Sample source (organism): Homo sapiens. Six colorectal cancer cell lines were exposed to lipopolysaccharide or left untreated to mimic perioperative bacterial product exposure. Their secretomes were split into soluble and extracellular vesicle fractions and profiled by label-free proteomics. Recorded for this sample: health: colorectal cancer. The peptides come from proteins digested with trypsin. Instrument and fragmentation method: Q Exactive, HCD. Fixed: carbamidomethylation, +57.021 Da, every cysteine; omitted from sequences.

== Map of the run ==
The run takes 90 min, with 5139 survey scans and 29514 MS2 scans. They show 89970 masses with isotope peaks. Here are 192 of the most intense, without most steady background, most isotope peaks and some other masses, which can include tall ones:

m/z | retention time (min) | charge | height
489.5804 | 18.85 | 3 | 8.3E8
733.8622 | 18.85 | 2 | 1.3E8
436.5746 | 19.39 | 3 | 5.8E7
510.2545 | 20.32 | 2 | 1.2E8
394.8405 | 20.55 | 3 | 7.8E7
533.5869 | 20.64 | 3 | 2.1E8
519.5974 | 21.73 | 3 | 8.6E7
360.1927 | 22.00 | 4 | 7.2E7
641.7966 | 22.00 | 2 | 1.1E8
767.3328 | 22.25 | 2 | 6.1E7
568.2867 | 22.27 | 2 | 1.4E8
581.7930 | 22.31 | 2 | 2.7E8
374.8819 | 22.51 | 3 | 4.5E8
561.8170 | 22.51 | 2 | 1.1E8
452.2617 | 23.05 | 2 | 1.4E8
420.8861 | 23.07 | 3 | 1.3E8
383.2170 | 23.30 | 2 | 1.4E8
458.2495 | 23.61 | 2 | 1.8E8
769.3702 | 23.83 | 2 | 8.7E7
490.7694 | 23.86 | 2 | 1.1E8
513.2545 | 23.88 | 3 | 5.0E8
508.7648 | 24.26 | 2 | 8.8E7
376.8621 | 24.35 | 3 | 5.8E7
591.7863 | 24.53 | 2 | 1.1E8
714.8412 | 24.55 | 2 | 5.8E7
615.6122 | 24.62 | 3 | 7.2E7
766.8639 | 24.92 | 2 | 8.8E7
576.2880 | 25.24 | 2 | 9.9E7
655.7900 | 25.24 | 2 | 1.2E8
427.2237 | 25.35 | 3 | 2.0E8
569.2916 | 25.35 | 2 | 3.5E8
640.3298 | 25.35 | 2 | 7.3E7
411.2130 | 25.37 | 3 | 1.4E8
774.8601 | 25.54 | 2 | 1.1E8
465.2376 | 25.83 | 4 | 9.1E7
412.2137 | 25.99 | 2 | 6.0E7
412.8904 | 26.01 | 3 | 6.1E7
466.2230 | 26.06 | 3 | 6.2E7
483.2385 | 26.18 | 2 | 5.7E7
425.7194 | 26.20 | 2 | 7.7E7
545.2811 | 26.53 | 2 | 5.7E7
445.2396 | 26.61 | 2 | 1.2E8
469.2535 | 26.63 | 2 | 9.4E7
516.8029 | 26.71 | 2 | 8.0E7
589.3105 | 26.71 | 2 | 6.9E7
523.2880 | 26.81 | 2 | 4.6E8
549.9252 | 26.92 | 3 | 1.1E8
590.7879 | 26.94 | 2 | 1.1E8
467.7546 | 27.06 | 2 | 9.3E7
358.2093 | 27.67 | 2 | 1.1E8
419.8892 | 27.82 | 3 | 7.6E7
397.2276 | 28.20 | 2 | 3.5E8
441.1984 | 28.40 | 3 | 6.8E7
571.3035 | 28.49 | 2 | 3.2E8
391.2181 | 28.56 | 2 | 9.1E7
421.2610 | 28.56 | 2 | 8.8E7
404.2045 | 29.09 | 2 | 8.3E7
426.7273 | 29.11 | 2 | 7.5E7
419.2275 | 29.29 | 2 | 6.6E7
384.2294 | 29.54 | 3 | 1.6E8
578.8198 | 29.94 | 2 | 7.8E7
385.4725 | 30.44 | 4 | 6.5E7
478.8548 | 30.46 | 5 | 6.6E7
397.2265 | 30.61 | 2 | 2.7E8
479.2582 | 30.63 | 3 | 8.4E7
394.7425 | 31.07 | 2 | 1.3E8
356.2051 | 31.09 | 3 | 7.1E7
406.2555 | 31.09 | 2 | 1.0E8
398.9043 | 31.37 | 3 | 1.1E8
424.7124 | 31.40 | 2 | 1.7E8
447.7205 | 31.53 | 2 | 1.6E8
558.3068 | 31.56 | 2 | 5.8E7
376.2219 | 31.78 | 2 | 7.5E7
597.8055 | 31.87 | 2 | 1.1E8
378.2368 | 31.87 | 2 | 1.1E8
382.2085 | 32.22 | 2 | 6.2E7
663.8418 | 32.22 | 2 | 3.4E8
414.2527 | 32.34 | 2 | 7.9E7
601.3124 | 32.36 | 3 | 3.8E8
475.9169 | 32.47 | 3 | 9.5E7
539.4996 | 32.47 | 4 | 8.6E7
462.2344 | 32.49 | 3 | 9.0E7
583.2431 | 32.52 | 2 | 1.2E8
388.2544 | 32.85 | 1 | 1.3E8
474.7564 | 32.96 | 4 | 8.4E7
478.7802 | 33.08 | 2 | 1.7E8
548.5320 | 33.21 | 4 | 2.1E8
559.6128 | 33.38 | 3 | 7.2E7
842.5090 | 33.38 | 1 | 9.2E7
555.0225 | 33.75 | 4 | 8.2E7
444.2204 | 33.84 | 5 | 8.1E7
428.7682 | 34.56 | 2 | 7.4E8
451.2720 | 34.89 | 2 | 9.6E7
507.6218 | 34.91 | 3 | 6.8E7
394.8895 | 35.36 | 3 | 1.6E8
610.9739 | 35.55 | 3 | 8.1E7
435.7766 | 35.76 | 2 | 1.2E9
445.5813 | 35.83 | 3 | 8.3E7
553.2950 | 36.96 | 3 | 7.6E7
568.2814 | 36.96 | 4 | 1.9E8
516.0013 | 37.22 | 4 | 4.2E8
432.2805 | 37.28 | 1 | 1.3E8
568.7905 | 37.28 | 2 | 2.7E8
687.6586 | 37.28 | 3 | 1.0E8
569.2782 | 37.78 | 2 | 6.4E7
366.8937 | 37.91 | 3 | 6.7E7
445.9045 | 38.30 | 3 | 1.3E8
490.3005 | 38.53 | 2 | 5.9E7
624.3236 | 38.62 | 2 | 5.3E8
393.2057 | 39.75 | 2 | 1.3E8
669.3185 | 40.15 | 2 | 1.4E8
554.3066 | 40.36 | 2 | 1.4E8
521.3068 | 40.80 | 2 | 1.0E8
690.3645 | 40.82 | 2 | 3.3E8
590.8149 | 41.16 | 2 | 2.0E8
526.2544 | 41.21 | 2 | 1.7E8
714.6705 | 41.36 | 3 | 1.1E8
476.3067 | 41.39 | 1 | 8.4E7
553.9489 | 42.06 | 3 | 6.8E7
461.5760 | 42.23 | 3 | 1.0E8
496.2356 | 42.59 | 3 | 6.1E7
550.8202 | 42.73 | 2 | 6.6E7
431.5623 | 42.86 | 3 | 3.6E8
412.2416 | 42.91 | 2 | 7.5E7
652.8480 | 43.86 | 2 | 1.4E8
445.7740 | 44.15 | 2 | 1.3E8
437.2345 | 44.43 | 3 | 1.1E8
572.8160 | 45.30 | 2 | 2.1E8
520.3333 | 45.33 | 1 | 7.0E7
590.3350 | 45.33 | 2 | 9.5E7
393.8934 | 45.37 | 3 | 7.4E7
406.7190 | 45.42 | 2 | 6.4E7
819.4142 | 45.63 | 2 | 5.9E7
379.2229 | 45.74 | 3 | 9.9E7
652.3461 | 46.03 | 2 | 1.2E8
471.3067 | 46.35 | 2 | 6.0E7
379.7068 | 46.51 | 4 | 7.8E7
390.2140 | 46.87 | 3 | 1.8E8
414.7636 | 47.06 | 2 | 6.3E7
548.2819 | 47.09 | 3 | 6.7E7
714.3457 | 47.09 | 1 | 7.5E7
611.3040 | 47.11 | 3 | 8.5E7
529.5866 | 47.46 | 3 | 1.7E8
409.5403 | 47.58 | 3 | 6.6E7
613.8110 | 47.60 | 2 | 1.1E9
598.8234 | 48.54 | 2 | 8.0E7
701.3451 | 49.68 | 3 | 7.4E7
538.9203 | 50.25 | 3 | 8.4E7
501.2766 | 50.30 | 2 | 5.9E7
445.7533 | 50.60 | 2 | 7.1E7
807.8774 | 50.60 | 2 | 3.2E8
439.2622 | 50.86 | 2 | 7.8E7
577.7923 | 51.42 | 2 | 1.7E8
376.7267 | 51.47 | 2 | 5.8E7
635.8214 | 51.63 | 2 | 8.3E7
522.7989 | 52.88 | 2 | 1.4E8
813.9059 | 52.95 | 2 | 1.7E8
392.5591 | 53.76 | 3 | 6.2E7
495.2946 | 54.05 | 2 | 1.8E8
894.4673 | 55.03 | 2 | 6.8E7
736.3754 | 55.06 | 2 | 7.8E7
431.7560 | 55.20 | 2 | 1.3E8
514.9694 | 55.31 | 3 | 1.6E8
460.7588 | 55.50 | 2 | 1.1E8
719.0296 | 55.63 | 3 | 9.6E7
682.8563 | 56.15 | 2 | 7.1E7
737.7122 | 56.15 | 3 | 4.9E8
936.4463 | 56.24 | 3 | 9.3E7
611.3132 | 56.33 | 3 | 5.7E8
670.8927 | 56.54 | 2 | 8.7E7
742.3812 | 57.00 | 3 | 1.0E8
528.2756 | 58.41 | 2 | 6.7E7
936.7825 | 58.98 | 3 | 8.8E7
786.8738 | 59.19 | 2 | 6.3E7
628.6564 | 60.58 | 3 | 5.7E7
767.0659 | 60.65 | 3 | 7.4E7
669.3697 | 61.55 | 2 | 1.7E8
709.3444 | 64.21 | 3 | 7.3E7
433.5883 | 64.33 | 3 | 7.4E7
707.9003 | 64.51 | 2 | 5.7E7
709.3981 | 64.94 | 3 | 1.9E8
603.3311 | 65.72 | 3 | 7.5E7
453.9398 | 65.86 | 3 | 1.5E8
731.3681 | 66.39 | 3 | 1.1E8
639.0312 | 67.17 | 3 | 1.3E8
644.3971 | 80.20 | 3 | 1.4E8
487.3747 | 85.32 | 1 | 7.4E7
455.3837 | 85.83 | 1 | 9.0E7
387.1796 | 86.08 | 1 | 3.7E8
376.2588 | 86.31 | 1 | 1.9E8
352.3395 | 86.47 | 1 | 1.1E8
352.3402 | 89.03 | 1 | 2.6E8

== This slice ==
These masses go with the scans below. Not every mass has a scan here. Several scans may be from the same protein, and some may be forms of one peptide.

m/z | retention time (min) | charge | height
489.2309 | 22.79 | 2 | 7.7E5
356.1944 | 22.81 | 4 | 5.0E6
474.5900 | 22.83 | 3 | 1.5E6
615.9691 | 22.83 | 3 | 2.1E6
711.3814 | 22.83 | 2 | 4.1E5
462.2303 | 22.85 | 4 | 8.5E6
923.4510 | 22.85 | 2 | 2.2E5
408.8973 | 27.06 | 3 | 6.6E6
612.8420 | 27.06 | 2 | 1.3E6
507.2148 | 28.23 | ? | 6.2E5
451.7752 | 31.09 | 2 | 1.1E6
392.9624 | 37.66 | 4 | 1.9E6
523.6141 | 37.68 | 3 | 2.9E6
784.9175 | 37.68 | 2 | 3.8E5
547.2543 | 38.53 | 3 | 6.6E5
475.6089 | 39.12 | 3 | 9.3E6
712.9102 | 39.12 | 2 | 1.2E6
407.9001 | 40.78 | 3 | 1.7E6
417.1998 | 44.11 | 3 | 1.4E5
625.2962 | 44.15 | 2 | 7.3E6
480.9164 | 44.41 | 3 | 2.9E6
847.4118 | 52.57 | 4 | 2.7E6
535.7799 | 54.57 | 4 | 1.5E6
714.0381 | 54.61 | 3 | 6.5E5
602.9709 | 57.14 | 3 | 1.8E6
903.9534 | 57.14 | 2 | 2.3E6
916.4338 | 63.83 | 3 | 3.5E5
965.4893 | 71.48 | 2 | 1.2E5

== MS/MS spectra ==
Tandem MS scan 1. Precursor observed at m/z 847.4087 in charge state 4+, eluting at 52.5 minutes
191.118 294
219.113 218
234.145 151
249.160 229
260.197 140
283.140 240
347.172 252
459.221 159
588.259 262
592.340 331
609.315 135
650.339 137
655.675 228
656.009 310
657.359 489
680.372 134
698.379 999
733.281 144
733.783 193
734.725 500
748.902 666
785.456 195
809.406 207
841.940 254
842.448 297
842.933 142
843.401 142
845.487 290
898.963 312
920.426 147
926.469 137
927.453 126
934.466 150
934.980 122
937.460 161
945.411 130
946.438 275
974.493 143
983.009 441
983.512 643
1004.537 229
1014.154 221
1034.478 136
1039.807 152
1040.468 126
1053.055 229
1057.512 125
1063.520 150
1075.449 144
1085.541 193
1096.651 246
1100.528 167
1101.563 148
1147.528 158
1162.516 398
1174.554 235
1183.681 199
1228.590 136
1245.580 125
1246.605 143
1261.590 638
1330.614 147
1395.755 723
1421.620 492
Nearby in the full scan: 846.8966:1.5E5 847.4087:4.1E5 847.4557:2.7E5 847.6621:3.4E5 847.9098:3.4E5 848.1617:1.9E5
Fragment matches: 234.145 -> y2, 657.359 -> y7, 785.456 -> y8, 1096.651 -> y11, 1183.681 -> y12, 592.340 -> y12²⁺, 1395.755 -> y14, 698.379 -> y14²⁺, 748.902 -> y15²⁺, 841.940 -> y16²⁺, 898.963 -> y17²⁺, 983.009 -> y19²⁺, 655.675 -> y19³⁺, 219.113 -> b2, 347.172 -> b3, 1162.516 -> b10, 1261.590 -> b11, 1421.620 -> b12, 945.411 -> b16²⁺, 974.493 -> y19-NH3²⁺, 191.118 -> a2, 283.140 -> internal PAN, 656.009 -> y19³⁺+i, 842.448 -> y16²⁺+i, 983.512 -> y19²⁺+i
Candidates: {"AFQYVETHGEVCPANWTPDSPTIKPSPAASK isolated at M+1": "uncertain, 50%", "AFQYVETHGEVCPAN(deam)WTPDSPTIKPSPAASK": "outside chance, 35%"}
Protein: Thioredoxin-dependent peroxide reductase, mitochondrial (PRDX3, P30048)

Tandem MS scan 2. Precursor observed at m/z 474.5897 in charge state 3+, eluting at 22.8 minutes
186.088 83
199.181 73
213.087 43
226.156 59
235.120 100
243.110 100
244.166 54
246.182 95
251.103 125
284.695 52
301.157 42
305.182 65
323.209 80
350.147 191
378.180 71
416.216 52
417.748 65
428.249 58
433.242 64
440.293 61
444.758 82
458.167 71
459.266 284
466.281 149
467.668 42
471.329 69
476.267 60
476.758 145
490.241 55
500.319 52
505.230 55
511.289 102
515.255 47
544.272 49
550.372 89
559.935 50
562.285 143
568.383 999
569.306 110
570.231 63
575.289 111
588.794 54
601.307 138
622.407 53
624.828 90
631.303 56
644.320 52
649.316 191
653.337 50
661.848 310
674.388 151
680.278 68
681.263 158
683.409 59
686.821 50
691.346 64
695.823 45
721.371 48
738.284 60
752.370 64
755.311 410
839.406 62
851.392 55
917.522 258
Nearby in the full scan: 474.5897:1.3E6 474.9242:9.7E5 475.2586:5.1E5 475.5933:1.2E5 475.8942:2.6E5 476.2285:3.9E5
Fragment matches: 246.182 -> y2, 471.329 -> y4, 568.383 -> y5, 284.695 -> y5²⁺, 683.409 -> y6, 917.522 -> y8, 459.266 -> y8²⁺, 569.306 -> y10²⁺, 661.848 -> y12²⁺, 588.794 -> b11²⁺, 624.828 -> y11-NH3²⁺, 653.337 -> y12-NH3²⁺, 243.110 -> internal GQG, 323.209 -> internal PPK, 350.147 -> internal PHD
Candidates: {"VGQGYPHDPPKVK": "secure, 99%"}
Protein: NEDD8-conjugating enzyme Ubc12 (UBE2M, P61081)

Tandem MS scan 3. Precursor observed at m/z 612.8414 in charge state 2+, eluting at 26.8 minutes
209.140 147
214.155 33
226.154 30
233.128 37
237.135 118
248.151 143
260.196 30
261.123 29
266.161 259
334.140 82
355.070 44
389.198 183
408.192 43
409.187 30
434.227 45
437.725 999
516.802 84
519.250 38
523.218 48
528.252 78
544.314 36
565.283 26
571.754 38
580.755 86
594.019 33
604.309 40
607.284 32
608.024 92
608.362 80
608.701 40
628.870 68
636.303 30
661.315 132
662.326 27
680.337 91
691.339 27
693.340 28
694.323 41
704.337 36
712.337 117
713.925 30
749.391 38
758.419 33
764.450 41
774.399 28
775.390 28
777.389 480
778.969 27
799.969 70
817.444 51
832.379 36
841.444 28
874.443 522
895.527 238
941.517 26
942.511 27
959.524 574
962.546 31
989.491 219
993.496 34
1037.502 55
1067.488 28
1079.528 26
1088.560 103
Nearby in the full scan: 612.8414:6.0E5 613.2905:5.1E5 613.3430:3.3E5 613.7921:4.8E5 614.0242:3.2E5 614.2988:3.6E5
Fragment matches: 408.192 -> y3, 523.218 -> y4, 636.303 -> y5, 749.391 -> y6, 959.524 -> y8, 544.314 -> y9²⁺, 266.161 -> b2, 895.527 -> y8-CH4SO, 941.517 -> y8-H2O, 248.151 -> b2-H2O
Candidates: {"HKPLLIDM(ox)NK": "secure, 99%"}
Protein: Plectin (PLEC, Q15149)
Looks chimeric with: HVGDLGNVTADK, 2+, precursor 613.32. Ions: 237.135 -> b2, 409.187 -> b4, 434.227 -> y4, 817.444 -> y8, 989.491 -> y10, 1088.560 -> y11

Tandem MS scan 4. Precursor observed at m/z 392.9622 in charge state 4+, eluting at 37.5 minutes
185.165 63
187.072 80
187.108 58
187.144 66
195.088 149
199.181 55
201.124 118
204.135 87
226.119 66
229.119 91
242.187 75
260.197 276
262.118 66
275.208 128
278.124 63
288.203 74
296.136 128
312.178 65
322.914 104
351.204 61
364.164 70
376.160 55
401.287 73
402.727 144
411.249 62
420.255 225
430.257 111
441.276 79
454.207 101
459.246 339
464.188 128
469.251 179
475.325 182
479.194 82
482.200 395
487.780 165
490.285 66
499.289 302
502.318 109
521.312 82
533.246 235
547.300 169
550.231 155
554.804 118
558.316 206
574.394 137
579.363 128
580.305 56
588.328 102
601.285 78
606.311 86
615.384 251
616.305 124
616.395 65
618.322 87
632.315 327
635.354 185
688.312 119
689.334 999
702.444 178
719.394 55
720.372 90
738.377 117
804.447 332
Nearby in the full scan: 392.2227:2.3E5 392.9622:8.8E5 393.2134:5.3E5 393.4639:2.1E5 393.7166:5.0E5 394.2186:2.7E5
Fragment matches: 275.208 -> y2, 475.325 -> y4, 574.394 -> y5, 804.447 -> y7, 402.727 -> y7²⁺, 487.780 -> y9²⁺, 195.088 -> b2, 296.136 -> b3, 482.200 -> b5, 278.124 -> b3-H2O, 464.188 -> b5-H2O, 454.207 -> a5
Candidates: {"GHTGEIGLDDVSLKK": "secure, 99%"}
Protein: Nephronectin (NPNT, Q6UXI9)

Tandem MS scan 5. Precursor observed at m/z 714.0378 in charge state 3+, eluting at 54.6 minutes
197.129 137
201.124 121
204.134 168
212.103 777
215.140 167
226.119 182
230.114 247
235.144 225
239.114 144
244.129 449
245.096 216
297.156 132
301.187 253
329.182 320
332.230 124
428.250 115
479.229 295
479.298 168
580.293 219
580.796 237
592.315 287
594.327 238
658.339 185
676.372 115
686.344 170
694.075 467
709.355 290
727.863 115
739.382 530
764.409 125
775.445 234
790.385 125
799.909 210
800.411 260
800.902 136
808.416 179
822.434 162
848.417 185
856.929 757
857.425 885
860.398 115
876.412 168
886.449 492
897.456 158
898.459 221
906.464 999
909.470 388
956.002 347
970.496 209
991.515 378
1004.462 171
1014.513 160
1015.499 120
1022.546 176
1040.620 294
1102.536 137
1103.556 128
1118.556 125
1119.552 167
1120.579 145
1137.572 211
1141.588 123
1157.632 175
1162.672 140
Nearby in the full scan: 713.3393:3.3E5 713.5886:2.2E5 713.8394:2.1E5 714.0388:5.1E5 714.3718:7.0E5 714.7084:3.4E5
Fragment matches: 204.134 -> y2, 332.230 -> y3, 479.298 -> y4, 594.327 -> y5, 709.355 -> y6, 822.434 -> y7, 909.470 -> y8, 1022.546 -> y9, 1137.572 -> y10, 799.909 -> y14²⁺, 856.929 -> y15²⁺, 906.464 -> y16²⁺, 956.002 -> y17²⁺, 991.515 -> y18²⁺, 230.114 -> b3, 329.182 -> b4, 428.250 -> b5, 1118.556 -> b11, 848.417 -> y15-NH3²⁺, 897.456 -> y16-H2O²⁺, 212.103 -> b3-H2O, 857.425 -> b9-H2O, 301.187 -> a4, 201.124 -> internal LS, 244.129 -> internal KD, 800.411 -> y14²⁺+i, 1119.552 -> b11+i
Candidates: {"GTAVVNGEFKDLSLDDFKGK": "secure, 99%"}
Protein: Thioredoxin-dependent peroxide reductase, mitochondrial (PRDX3, P30048)

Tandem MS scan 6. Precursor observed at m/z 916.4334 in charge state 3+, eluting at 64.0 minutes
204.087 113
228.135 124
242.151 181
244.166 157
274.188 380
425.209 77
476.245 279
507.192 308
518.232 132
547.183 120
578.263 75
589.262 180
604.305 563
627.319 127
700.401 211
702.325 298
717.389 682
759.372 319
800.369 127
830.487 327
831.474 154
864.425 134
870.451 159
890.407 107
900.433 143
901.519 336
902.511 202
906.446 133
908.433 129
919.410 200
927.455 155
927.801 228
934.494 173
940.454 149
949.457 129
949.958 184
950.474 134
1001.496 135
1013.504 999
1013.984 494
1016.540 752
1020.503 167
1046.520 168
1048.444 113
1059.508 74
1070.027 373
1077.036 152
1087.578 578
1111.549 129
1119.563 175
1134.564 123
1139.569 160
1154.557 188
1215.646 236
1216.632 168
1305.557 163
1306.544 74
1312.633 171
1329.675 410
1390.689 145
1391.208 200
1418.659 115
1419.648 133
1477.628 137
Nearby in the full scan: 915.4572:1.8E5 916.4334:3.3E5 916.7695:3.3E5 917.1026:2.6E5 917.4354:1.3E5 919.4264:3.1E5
Fragment matches: 274.188 -> y2, 476.245 -> y4, 604.305 -> y5, 717.389 -> y6, 830.487 -> y7, 901.519 -> y8, 1016.540 -> y9, 1087.578 -> y10, 1215.646 -> y11, 1329.675 -> y12, 242.151 -> b2, 518.232 -> b4, 589.262 -> b5, 759.372 -> b7, 919.410 -> b8, 1048.444 -> b9, 1305.557 -> b11, 1312.633 -> y12-NH3, 906.446 -> y16-NH3²⁺, 228.135 -> internal LN, 547.183 -> internal CEEQ
Candidates: {"LQM(ox)EAGLCEEQLNQADALLQSDVR": "probable, 90%"}
Protein: Plectin (PLEC, Q15149)

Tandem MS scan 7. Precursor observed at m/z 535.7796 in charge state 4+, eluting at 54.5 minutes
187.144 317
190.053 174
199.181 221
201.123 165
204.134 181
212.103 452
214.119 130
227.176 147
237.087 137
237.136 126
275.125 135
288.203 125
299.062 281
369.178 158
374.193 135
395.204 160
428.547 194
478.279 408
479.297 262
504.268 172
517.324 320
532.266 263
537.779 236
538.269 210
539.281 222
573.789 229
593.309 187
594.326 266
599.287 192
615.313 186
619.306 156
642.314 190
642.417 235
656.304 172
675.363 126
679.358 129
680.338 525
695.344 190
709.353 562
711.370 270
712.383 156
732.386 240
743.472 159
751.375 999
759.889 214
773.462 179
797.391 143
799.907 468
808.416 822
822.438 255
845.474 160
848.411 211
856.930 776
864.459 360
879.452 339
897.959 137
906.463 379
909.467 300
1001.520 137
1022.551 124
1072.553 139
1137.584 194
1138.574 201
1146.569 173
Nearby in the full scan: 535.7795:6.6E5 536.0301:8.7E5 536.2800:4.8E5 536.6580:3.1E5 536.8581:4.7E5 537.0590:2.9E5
The same neutral mass as scan 5, in a different charge state and at about the same time. The peaks in common include that scan's y6, y7, y8, y9, y10, y14²⁺, y15²⁺ and y16²⁺.
Fragment matches: 204.134 -> y2, 479.297 -> y4, 594.326 -> y5, 709.353 -> y6, 822.438 -> y7, 909.467 -> y8, 1022.551 -> y9, 1137.584 -> y10, 799.907 -> y14²⁺, 856.930 -> y15²⁺, 906.463 -> y16²⁺, 848.411 -> y15-NH3²⁺, 212.103 -> b3-H2O
Candidates: {"GTAVVNGEFKDLSLDDFKGK": "secure, 99%"}
Protein: Thioredoxin-dependent peroxide reductase, mitochondrial (PRDX3, P30048)

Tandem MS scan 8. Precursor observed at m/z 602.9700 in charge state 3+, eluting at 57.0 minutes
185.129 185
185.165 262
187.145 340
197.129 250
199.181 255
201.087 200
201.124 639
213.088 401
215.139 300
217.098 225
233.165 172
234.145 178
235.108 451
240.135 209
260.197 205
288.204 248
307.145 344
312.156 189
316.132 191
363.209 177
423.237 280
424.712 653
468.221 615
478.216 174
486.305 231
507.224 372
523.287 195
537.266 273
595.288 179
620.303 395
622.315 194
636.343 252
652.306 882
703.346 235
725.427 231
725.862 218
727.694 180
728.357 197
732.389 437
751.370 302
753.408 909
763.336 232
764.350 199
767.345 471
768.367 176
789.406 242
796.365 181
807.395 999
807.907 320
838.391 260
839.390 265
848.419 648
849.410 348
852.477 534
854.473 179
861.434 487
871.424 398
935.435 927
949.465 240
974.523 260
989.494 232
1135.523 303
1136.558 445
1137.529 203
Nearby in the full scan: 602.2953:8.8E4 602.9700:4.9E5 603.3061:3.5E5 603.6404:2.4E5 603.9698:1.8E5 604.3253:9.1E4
Fragment matches: 307.145 -> y2, 507.224 -> y4, 620.303 -> y5, 767.345 -> y6, 935.435 -> y8, 468.221 -> y8²⁺, 1135.523 -> y10, 201.124 -> b2, 703.346 -> y6-CH4SO, 240.135 -> b3-H2O, 725.427 -> b8-H2O, 316.132 -> internal PAM(ox)
Candidates: {"SLGSLTIAEPAM(ox)IAECK": "secure, 99%"}
Protein: Platelet-derived growth factor subunit B (PDGFB, P01127)

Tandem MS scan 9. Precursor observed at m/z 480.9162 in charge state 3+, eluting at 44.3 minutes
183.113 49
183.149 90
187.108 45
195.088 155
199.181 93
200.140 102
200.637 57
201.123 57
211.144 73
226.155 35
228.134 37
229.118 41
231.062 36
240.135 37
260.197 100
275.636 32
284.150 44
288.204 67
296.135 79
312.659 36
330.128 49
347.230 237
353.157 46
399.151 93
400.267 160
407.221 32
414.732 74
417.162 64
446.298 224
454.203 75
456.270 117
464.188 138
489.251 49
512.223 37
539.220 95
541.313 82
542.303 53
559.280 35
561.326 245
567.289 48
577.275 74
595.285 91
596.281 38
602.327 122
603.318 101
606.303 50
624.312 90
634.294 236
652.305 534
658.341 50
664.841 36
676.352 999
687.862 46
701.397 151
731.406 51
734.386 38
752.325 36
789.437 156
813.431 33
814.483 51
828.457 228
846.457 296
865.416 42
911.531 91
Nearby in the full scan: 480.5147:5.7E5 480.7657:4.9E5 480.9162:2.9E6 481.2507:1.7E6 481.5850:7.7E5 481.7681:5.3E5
Relative to scan 4, the neutral mass is about 128.09 Da lighter. Recurring here: that scan's b2 and b3. Shifted by that mass: scan 4's y4 to 347.230 (y3 here), y5 to 446.298 (y4 here), y7 to 676.352 (y6 here).
Fragment matches: 260.197 -> y2, 347.230 -> y3, 446.298 -> y4, 561.326 -> y5, 676.352 -> y6, 789.437 -> y7, 846.457 -> y8, 195.088 -> b2, 296.135 -> b3, 353.157 -> b4, 595.285 -> b6, 652.305 -> b7, 658.341 -> y6-H2O, 464.188 -> b5-H2O, 577.275 -> b6-H2O, 634.294 -> b7-H2O, 567.289 -> a6, 624.312 -> a7, 183.113 -> internal SL-H2O, 187.108 -> internal VS, 201.123 -> internal SL, 229.118 -> internal LD, 231.062 -> internal DD, 330.128 -> internal DDV, 417.162 -> internal DDVS
Candidates: {"GHTGEIGLDDVSLK": "secure, 99%"}
Protein: Nephronectin (NPNT, Q6UXI9)

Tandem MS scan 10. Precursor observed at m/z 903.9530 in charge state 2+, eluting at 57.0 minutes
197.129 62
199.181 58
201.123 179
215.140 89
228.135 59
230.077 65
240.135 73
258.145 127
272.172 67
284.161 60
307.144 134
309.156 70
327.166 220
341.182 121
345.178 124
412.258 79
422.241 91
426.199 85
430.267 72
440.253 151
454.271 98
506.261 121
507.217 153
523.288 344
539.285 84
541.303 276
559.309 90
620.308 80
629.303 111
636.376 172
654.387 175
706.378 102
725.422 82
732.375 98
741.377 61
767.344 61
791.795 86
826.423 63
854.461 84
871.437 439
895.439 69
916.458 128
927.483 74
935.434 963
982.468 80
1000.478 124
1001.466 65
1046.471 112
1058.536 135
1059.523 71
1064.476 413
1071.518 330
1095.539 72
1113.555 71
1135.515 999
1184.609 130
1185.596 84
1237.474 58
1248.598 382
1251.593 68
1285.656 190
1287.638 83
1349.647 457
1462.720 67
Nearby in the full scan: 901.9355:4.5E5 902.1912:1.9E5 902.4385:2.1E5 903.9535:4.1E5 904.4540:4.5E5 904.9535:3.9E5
Same neutral mass as scan 8, at another charge and at about the same time. The peaks in common include scan 8's b2, y2, y5, y6, y8 and y10.
Fragment matches: 307.144 -> y2, 620.308 -> y5, 767.344 -> y6, 935.434 -> y8, 1064.476 -> y9, 1135.515 -> y10, 1248.598 -> y11, 1349.647 -> y12, 1462.720 -> y13, 201.123 -> b2, 258.145 -> b3, 345.178 -> b4, 559.309 -> b6, 871.437 -> y8-CH4SO, 1000.478 -> y9-CH4SO, 1046.471 -> y9-H2O, 1071.518 -> y10-CH4SO, 1285.656 -> y12-CH4SO, 240.135 -> b3-H2O, 327.166 -> b4-H2O, 440.253 -> b5-H2O, 541.303 -> b6-H2O, 654.387 -> b7-H2O, 725.422 -> b8-H2O, 854.461 -> b9-H2O, 895.439 -> prec-NH3²⁺, 197.129 -> internal LT-H2O, 215.140 -> internal LT
Candidates: {"SLGSLTIAEPAM(ox)IAECK": "secure, 99%"}
Protein: Platelet-derived growth factor subunit B (PDGFB, P01127)

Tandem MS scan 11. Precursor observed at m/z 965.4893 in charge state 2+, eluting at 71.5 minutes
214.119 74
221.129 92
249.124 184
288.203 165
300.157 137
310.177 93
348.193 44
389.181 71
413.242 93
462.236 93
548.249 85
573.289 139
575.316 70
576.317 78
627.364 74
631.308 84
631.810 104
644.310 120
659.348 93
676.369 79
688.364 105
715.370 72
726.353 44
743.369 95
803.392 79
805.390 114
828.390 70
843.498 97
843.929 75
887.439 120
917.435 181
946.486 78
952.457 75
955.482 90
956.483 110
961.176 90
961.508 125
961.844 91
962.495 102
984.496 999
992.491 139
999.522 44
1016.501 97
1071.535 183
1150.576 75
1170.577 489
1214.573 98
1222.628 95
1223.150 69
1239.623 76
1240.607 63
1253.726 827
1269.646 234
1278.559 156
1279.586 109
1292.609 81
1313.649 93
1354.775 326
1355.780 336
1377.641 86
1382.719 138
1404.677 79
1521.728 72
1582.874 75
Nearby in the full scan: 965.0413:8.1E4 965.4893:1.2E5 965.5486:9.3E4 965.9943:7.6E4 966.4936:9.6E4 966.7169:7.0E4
Fragment matches: 887.439 -> y7, 984.496 -> y8, 1170.577 -> y9, 1269.646 -> y10, 1382.719 -> y11, 548.249 -> b5, 946.486 -> b8, 644.310 -> b6-NH3, 743.369 -> b7-NH3, 956.483 -> prec-H2O²⁺
Candidates: {"TNANFLVWPPCVEVQR": "probable, 90%"}
Protein: Platelet-derived growth factor subunit B (PDGFB, P01127)

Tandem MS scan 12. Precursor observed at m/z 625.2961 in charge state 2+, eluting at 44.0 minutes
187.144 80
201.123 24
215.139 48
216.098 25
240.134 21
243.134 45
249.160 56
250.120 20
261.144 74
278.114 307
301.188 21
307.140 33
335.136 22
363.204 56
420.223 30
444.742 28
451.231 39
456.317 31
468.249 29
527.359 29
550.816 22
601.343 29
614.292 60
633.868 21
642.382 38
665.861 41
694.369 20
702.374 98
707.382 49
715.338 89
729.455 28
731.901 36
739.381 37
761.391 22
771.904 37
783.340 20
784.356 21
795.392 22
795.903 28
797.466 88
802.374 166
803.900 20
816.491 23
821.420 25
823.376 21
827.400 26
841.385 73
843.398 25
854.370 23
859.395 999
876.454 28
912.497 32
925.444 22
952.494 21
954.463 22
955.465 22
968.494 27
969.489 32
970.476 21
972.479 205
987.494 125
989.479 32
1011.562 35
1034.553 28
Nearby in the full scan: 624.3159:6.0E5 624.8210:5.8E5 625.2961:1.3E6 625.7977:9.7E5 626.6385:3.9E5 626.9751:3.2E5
Fragment matches: 451.231 -> y3, 614.292 -> y4, 715.338 -> y5, 802.374 -> y6, 859.395 -> y7, 972.479 -> y8, 278.114 -> b3, 784.356 -> y6-H2O, 841.385 -> y7-H2O, 954.463 -> y8-H2O, 250.120 -> a3, 955.465 -> y8-H2O+i
Candidates: {"GGYIGSTYFER": "secure, 99%"}
Protein: NEDD8-conjugating enzyme Ubc12 (UBE2M, P61081)
Looks chimeric with: KITIADCGQLE, 2+, precursor 624.32. Ions: 261.144 -> y2, 456.317 -> b4, 527.359 -> b5, 642.382 -> b6, 987.494 -> b9

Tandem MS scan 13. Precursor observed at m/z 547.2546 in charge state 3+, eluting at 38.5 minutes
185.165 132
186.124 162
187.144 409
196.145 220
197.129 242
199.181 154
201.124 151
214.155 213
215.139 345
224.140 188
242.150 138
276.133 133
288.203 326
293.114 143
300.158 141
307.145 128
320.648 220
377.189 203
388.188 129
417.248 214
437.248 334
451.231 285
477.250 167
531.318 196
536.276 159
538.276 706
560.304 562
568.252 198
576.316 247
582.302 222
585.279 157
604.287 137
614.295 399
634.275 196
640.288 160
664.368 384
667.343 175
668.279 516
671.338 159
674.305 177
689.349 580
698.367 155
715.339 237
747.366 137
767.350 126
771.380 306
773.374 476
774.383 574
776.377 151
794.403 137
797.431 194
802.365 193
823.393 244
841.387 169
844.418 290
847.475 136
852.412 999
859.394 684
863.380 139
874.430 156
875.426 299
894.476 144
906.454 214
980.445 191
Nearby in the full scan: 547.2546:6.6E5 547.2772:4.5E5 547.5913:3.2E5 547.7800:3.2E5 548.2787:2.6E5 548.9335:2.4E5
Compared with scan 12, the neutral mass is about 390.16 Da heavier. Recurring here: that scan's y3, y4, y5, y6 and y7. Moved by the same mass: scan 12's b3 to 668.279 (b6 here).
Fragment matches: 451.231 -> y3, 614.295 -> y4, 715.339 -> y5, 802.365 -> y6, 859.394 -> y7, 668.279 -> b6, 841.387 -> y7-H2O, 604.287 -> b6-CH4SO, 774.383 -> b8-CH4SO, 640.288 -> a6
Candidates: {"SM(ox)RGGYIGSTYFER": "probable, 90%"}
Protein: NEDD8-conjugating enzyme Ubc12 (UBE2M, P61081)

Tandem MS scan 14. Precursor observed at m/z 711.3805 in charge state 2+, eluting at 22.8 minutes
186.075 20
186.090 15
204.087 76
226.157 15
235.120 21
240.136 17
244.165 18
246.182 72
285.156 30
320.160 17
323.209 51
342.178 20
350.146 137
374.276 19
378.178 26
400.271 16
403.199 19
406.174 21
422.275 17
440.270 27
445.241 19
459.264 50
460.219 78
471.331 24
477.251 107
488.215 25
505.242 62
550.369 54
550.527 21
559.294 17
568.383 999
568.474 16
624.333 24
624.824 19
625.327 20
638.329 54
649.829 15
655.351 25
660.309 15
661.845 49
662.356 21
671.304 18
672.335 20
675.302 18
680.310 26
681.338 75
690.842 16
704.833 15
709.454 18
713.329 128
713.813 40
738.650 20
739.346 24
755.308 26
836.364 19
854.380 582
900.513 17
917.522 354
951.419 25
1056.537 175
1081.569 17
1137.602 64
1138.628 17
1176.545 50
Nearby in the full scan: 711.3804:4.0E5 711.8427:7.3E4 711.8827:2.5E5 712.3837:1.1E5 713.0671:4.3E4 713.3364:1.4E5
Same neutral mass as scan 2, in a different charge state and at about the same time. Recurring here: scan 2's y2, y4, y5, y8, y8²⁺ and y12²⁺.
Fragment matches: 246.182 -> y2, 374.276 -> y3, 471.331 -> y4, 568.383 -> y5, 917.522 -> y8, 459.264 -> y8²⁺, 1137.602 -> y10, 661.845 -> y12²⁺, 285.156 -> b3, 342.178 -> b4, 505.242 -> b5, 739.346 -> b7, 854.380 -> b8, 638.329 -> b12²⁺, 624.333 -> y11-H2O²⁺, 624.824 -> y11-NH3²⁺, 488.215 -> b5-NH3, 836.364 -> b8-H2O, 186.090 -> internal GQ, 226.157 -> internal PK, 235.120 -> internal PH, 323.209 -> internal PPK, 350.146 -> internal PHD, 406.174 -> internal GQGY, 422.275 -> internal PPKV, 625.327 -> y11-NH3²⁺+i
Candidates: {"VGQGYPHDPPKVK": "secure, 99%"}
Protein: NEDD8-conjugating enzyme Ubc12 (UBE2M, P61081)

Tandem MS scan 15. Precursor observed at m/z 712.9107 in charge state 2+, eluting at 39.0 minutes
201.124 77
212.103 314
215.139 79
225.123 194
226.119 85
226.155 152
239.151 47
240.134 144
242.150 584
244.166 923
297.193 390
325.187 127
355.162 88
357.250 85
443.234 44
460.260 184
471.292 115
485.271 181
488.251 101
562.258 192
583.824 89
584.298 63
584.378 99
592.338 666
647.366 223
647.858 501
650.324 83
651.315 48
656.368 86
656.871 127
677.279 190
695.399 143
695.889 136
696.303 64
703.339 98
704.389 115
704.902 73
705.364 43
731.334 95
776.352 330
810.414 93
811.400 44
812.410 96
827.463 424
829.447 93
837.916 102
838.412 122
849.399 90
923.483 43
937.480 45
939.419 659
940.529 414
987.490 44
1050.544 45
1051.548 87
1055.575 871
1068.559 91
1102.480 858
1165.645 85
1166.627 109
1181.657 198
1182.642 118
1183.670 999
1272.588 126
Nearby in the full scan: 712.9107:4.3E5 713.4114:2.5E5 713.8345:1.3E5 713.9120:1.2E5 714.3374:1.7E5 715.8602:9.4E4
Fragment matches: 244.166 -> y2, 357.250 -> y3, 471.292 -> y4, 584.378 -> y5, 827.463 -> y7, 1055.575 -> y9, 1183.670 -> y10, 592.338 -> y10²⁺, 656.368 -> y11²⁺, 242.150 -> b2, 485.271 -> b4, 1181.657 -> b10, 226.155 -> y2-H2O, 583.824 -> y10-NH3²⁺, 647.366 -> y11-H2O²⁺, 647.858 -> y11-NH3²⁺, 225.123 -> b2-NH3, 1051.548 -> b9-NH3, 656.871 -> y11²⁺+i
Candidates: {"IQKDINELNLPK": "secure, 99%"}
Protein: NEDD8-conjugating enzyme Ubc12 (UBE2M, P61081)
Looks chimeric with: GPGLYYVDSEGNR, 2+, precursor 713.83. Ions: 212.103 -> b3, 325.187 -> b4, 488.251 -> b5, 562.258 -> y5, 651.315 -> b6, 776.352 -> y7, 939.419 -> y8, 1102.480 -> y9, 1272.588 -> y11

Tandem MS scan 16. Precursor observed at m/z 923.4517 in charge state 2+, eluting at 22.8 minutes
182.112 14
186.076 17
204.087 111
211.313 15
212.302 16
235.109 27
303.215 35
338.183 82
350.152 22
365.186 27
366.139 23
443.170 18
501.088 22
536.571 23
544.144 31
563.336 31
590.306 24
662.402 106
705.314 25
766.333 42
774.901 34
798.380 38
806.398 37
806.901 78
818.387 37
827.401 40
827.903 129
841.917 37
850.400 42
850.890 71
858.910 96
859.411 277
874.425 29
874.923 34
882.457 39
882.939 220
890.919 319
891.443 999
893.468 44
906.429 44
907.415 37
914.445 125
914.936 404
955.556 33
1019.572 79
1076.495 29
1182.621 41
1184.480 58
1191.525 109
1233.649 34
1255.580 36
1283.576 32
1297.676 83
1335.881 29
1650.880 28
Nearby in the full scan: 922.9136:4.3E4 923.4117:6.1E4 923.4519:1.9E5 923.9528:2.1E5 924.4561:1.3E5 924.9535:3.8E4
Fragment matches: 303.215 -> y2, 563.336 -> y4, 662.402 -> y5, 1019.572 -> y8, 1182.621 -> y9, 806.398 -> y13²⁺, 841.917 -> y14²⁺, 235.109 -> b2, 1184.480 -> b10, 1283.576 -> b11, 850.400 -> b14²⁺, 1255.580 -> a11, 914.445 -> prec-H2O²⁺, 914.936 -> prec-NH3²⁺
Candidates: {"YANNSNYKNDVM(ox)IRK": "secure, 99%"}
Protein: Protein mago nashi homolog 2 (MAGOHB, Q96A72) (or a close relative)

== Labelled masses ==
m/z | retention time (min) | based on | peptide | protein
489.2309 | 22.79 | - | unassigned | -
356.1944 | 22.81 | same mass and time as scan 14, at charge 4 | VGQGYPHDPPKVK | UBE2M
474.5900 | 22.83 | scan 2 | VGQGYPHDPPKVK | UBE2M
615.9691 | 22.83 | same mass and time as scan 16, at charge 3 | YANNSNYKNDVM(ox)IRK | MAGOHB (or a close relative)
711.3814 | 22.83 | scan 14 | VGQGYPHDPPKVK | UBE2M
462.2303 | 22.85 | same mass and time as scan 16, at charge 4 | YANNSNYKNDVM(ox)IRK | MAGOHB (or a close relative)
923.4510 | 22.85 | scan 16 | YANNSNYKNDVM(ox)IRK | MAGOHB (or a close relative)
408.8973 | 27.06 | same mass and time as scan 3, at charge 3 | HKPLLIDM(ox)NK | PLEC
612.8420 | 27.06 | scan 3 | HKPLLIDM(ox)NK | PLEC
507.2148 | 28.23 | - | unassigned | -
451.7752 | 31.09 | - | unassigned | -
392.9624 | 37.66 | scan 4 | GHTGEIGLDDVSLKK | NPNT
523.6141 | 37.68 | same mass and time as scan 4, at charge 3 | GHTGEIGLDDVSLKK | NPNT
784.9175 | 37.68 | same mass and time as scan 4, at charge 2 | GHTGEIGLDDVSLKK | NPNT
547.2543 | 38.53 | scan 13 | SM(ox)RGGYIGSTYFER | UBE2M
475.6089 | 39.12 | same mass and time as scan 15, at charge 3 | IQKDINELNLPK | UBE2M
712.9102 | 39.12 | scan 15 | IQKDINELNLPK | UBE2M
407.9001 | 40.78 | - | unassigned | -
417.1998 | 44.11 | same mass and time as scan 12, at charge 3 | GGYIGSTYFER | UBE2M
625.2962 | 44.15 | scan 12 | GGYIGSTYFER | UBE2M
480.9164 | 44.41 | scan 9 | GHTGEIGLDDVSLK | NPNT
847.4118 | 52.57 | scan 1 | AFQYVETHGEVCPANWTPDSPTIKPSPAASK isolated at M+1 (uncertain) | PRDX3
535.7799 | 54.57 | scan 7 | GTAVVNGEFKDLSLDDFKGK | PRDX3
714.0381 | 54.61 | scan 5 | GTAVVNGEFKDLSLDDFKGK | PRDX3
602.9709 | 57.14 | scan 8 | SLGSLTIAEPAM(ox)IAECK | PDGFB
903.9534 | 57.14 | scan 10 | SLGSLTIAEPAM(ox)IAECK | PDGFB
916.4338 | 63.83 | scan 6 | LQM(ox)EAGLCEEQLNQADALLQSDVR | PLEC
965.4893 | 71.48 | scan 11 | TNANFLVWPPCVEVQR | PDGFB

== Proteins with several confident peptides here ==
- Scans 1, 5 and 7: 2 peptides of Thioredoxin-dependent peroxide reductase, mitochondrial (PRDX3, P30048). These scans cover residues 74-93 and 218-248 of its 256 residues.
- Scans 2, 12, 13, 14 and 15: 4 peptides of NEDD8-conjugating enzyme Ubc12 (UBE2M, P61081). These scans cover residues 34-45, 82-94 and 167-180 of its 183 residues.
- Scans 3 and 6: 2 peptides of Plectin (PLEC, Q15149). These scans cover residues 337-346 and 538-561 of its 4684 residues.
- Scans 4 and 9: 2 peptides of Nephronectin (NPNT, Q6UXI9). These scans cover residues 544-558 of its 565 residues.
- Scans 8, 10 and 11: 2 peptides of Platelet-derived growth factor subunit B (PDGFB, P01127). These scans cover residues 82-98 and 114-129 of its 241 residues.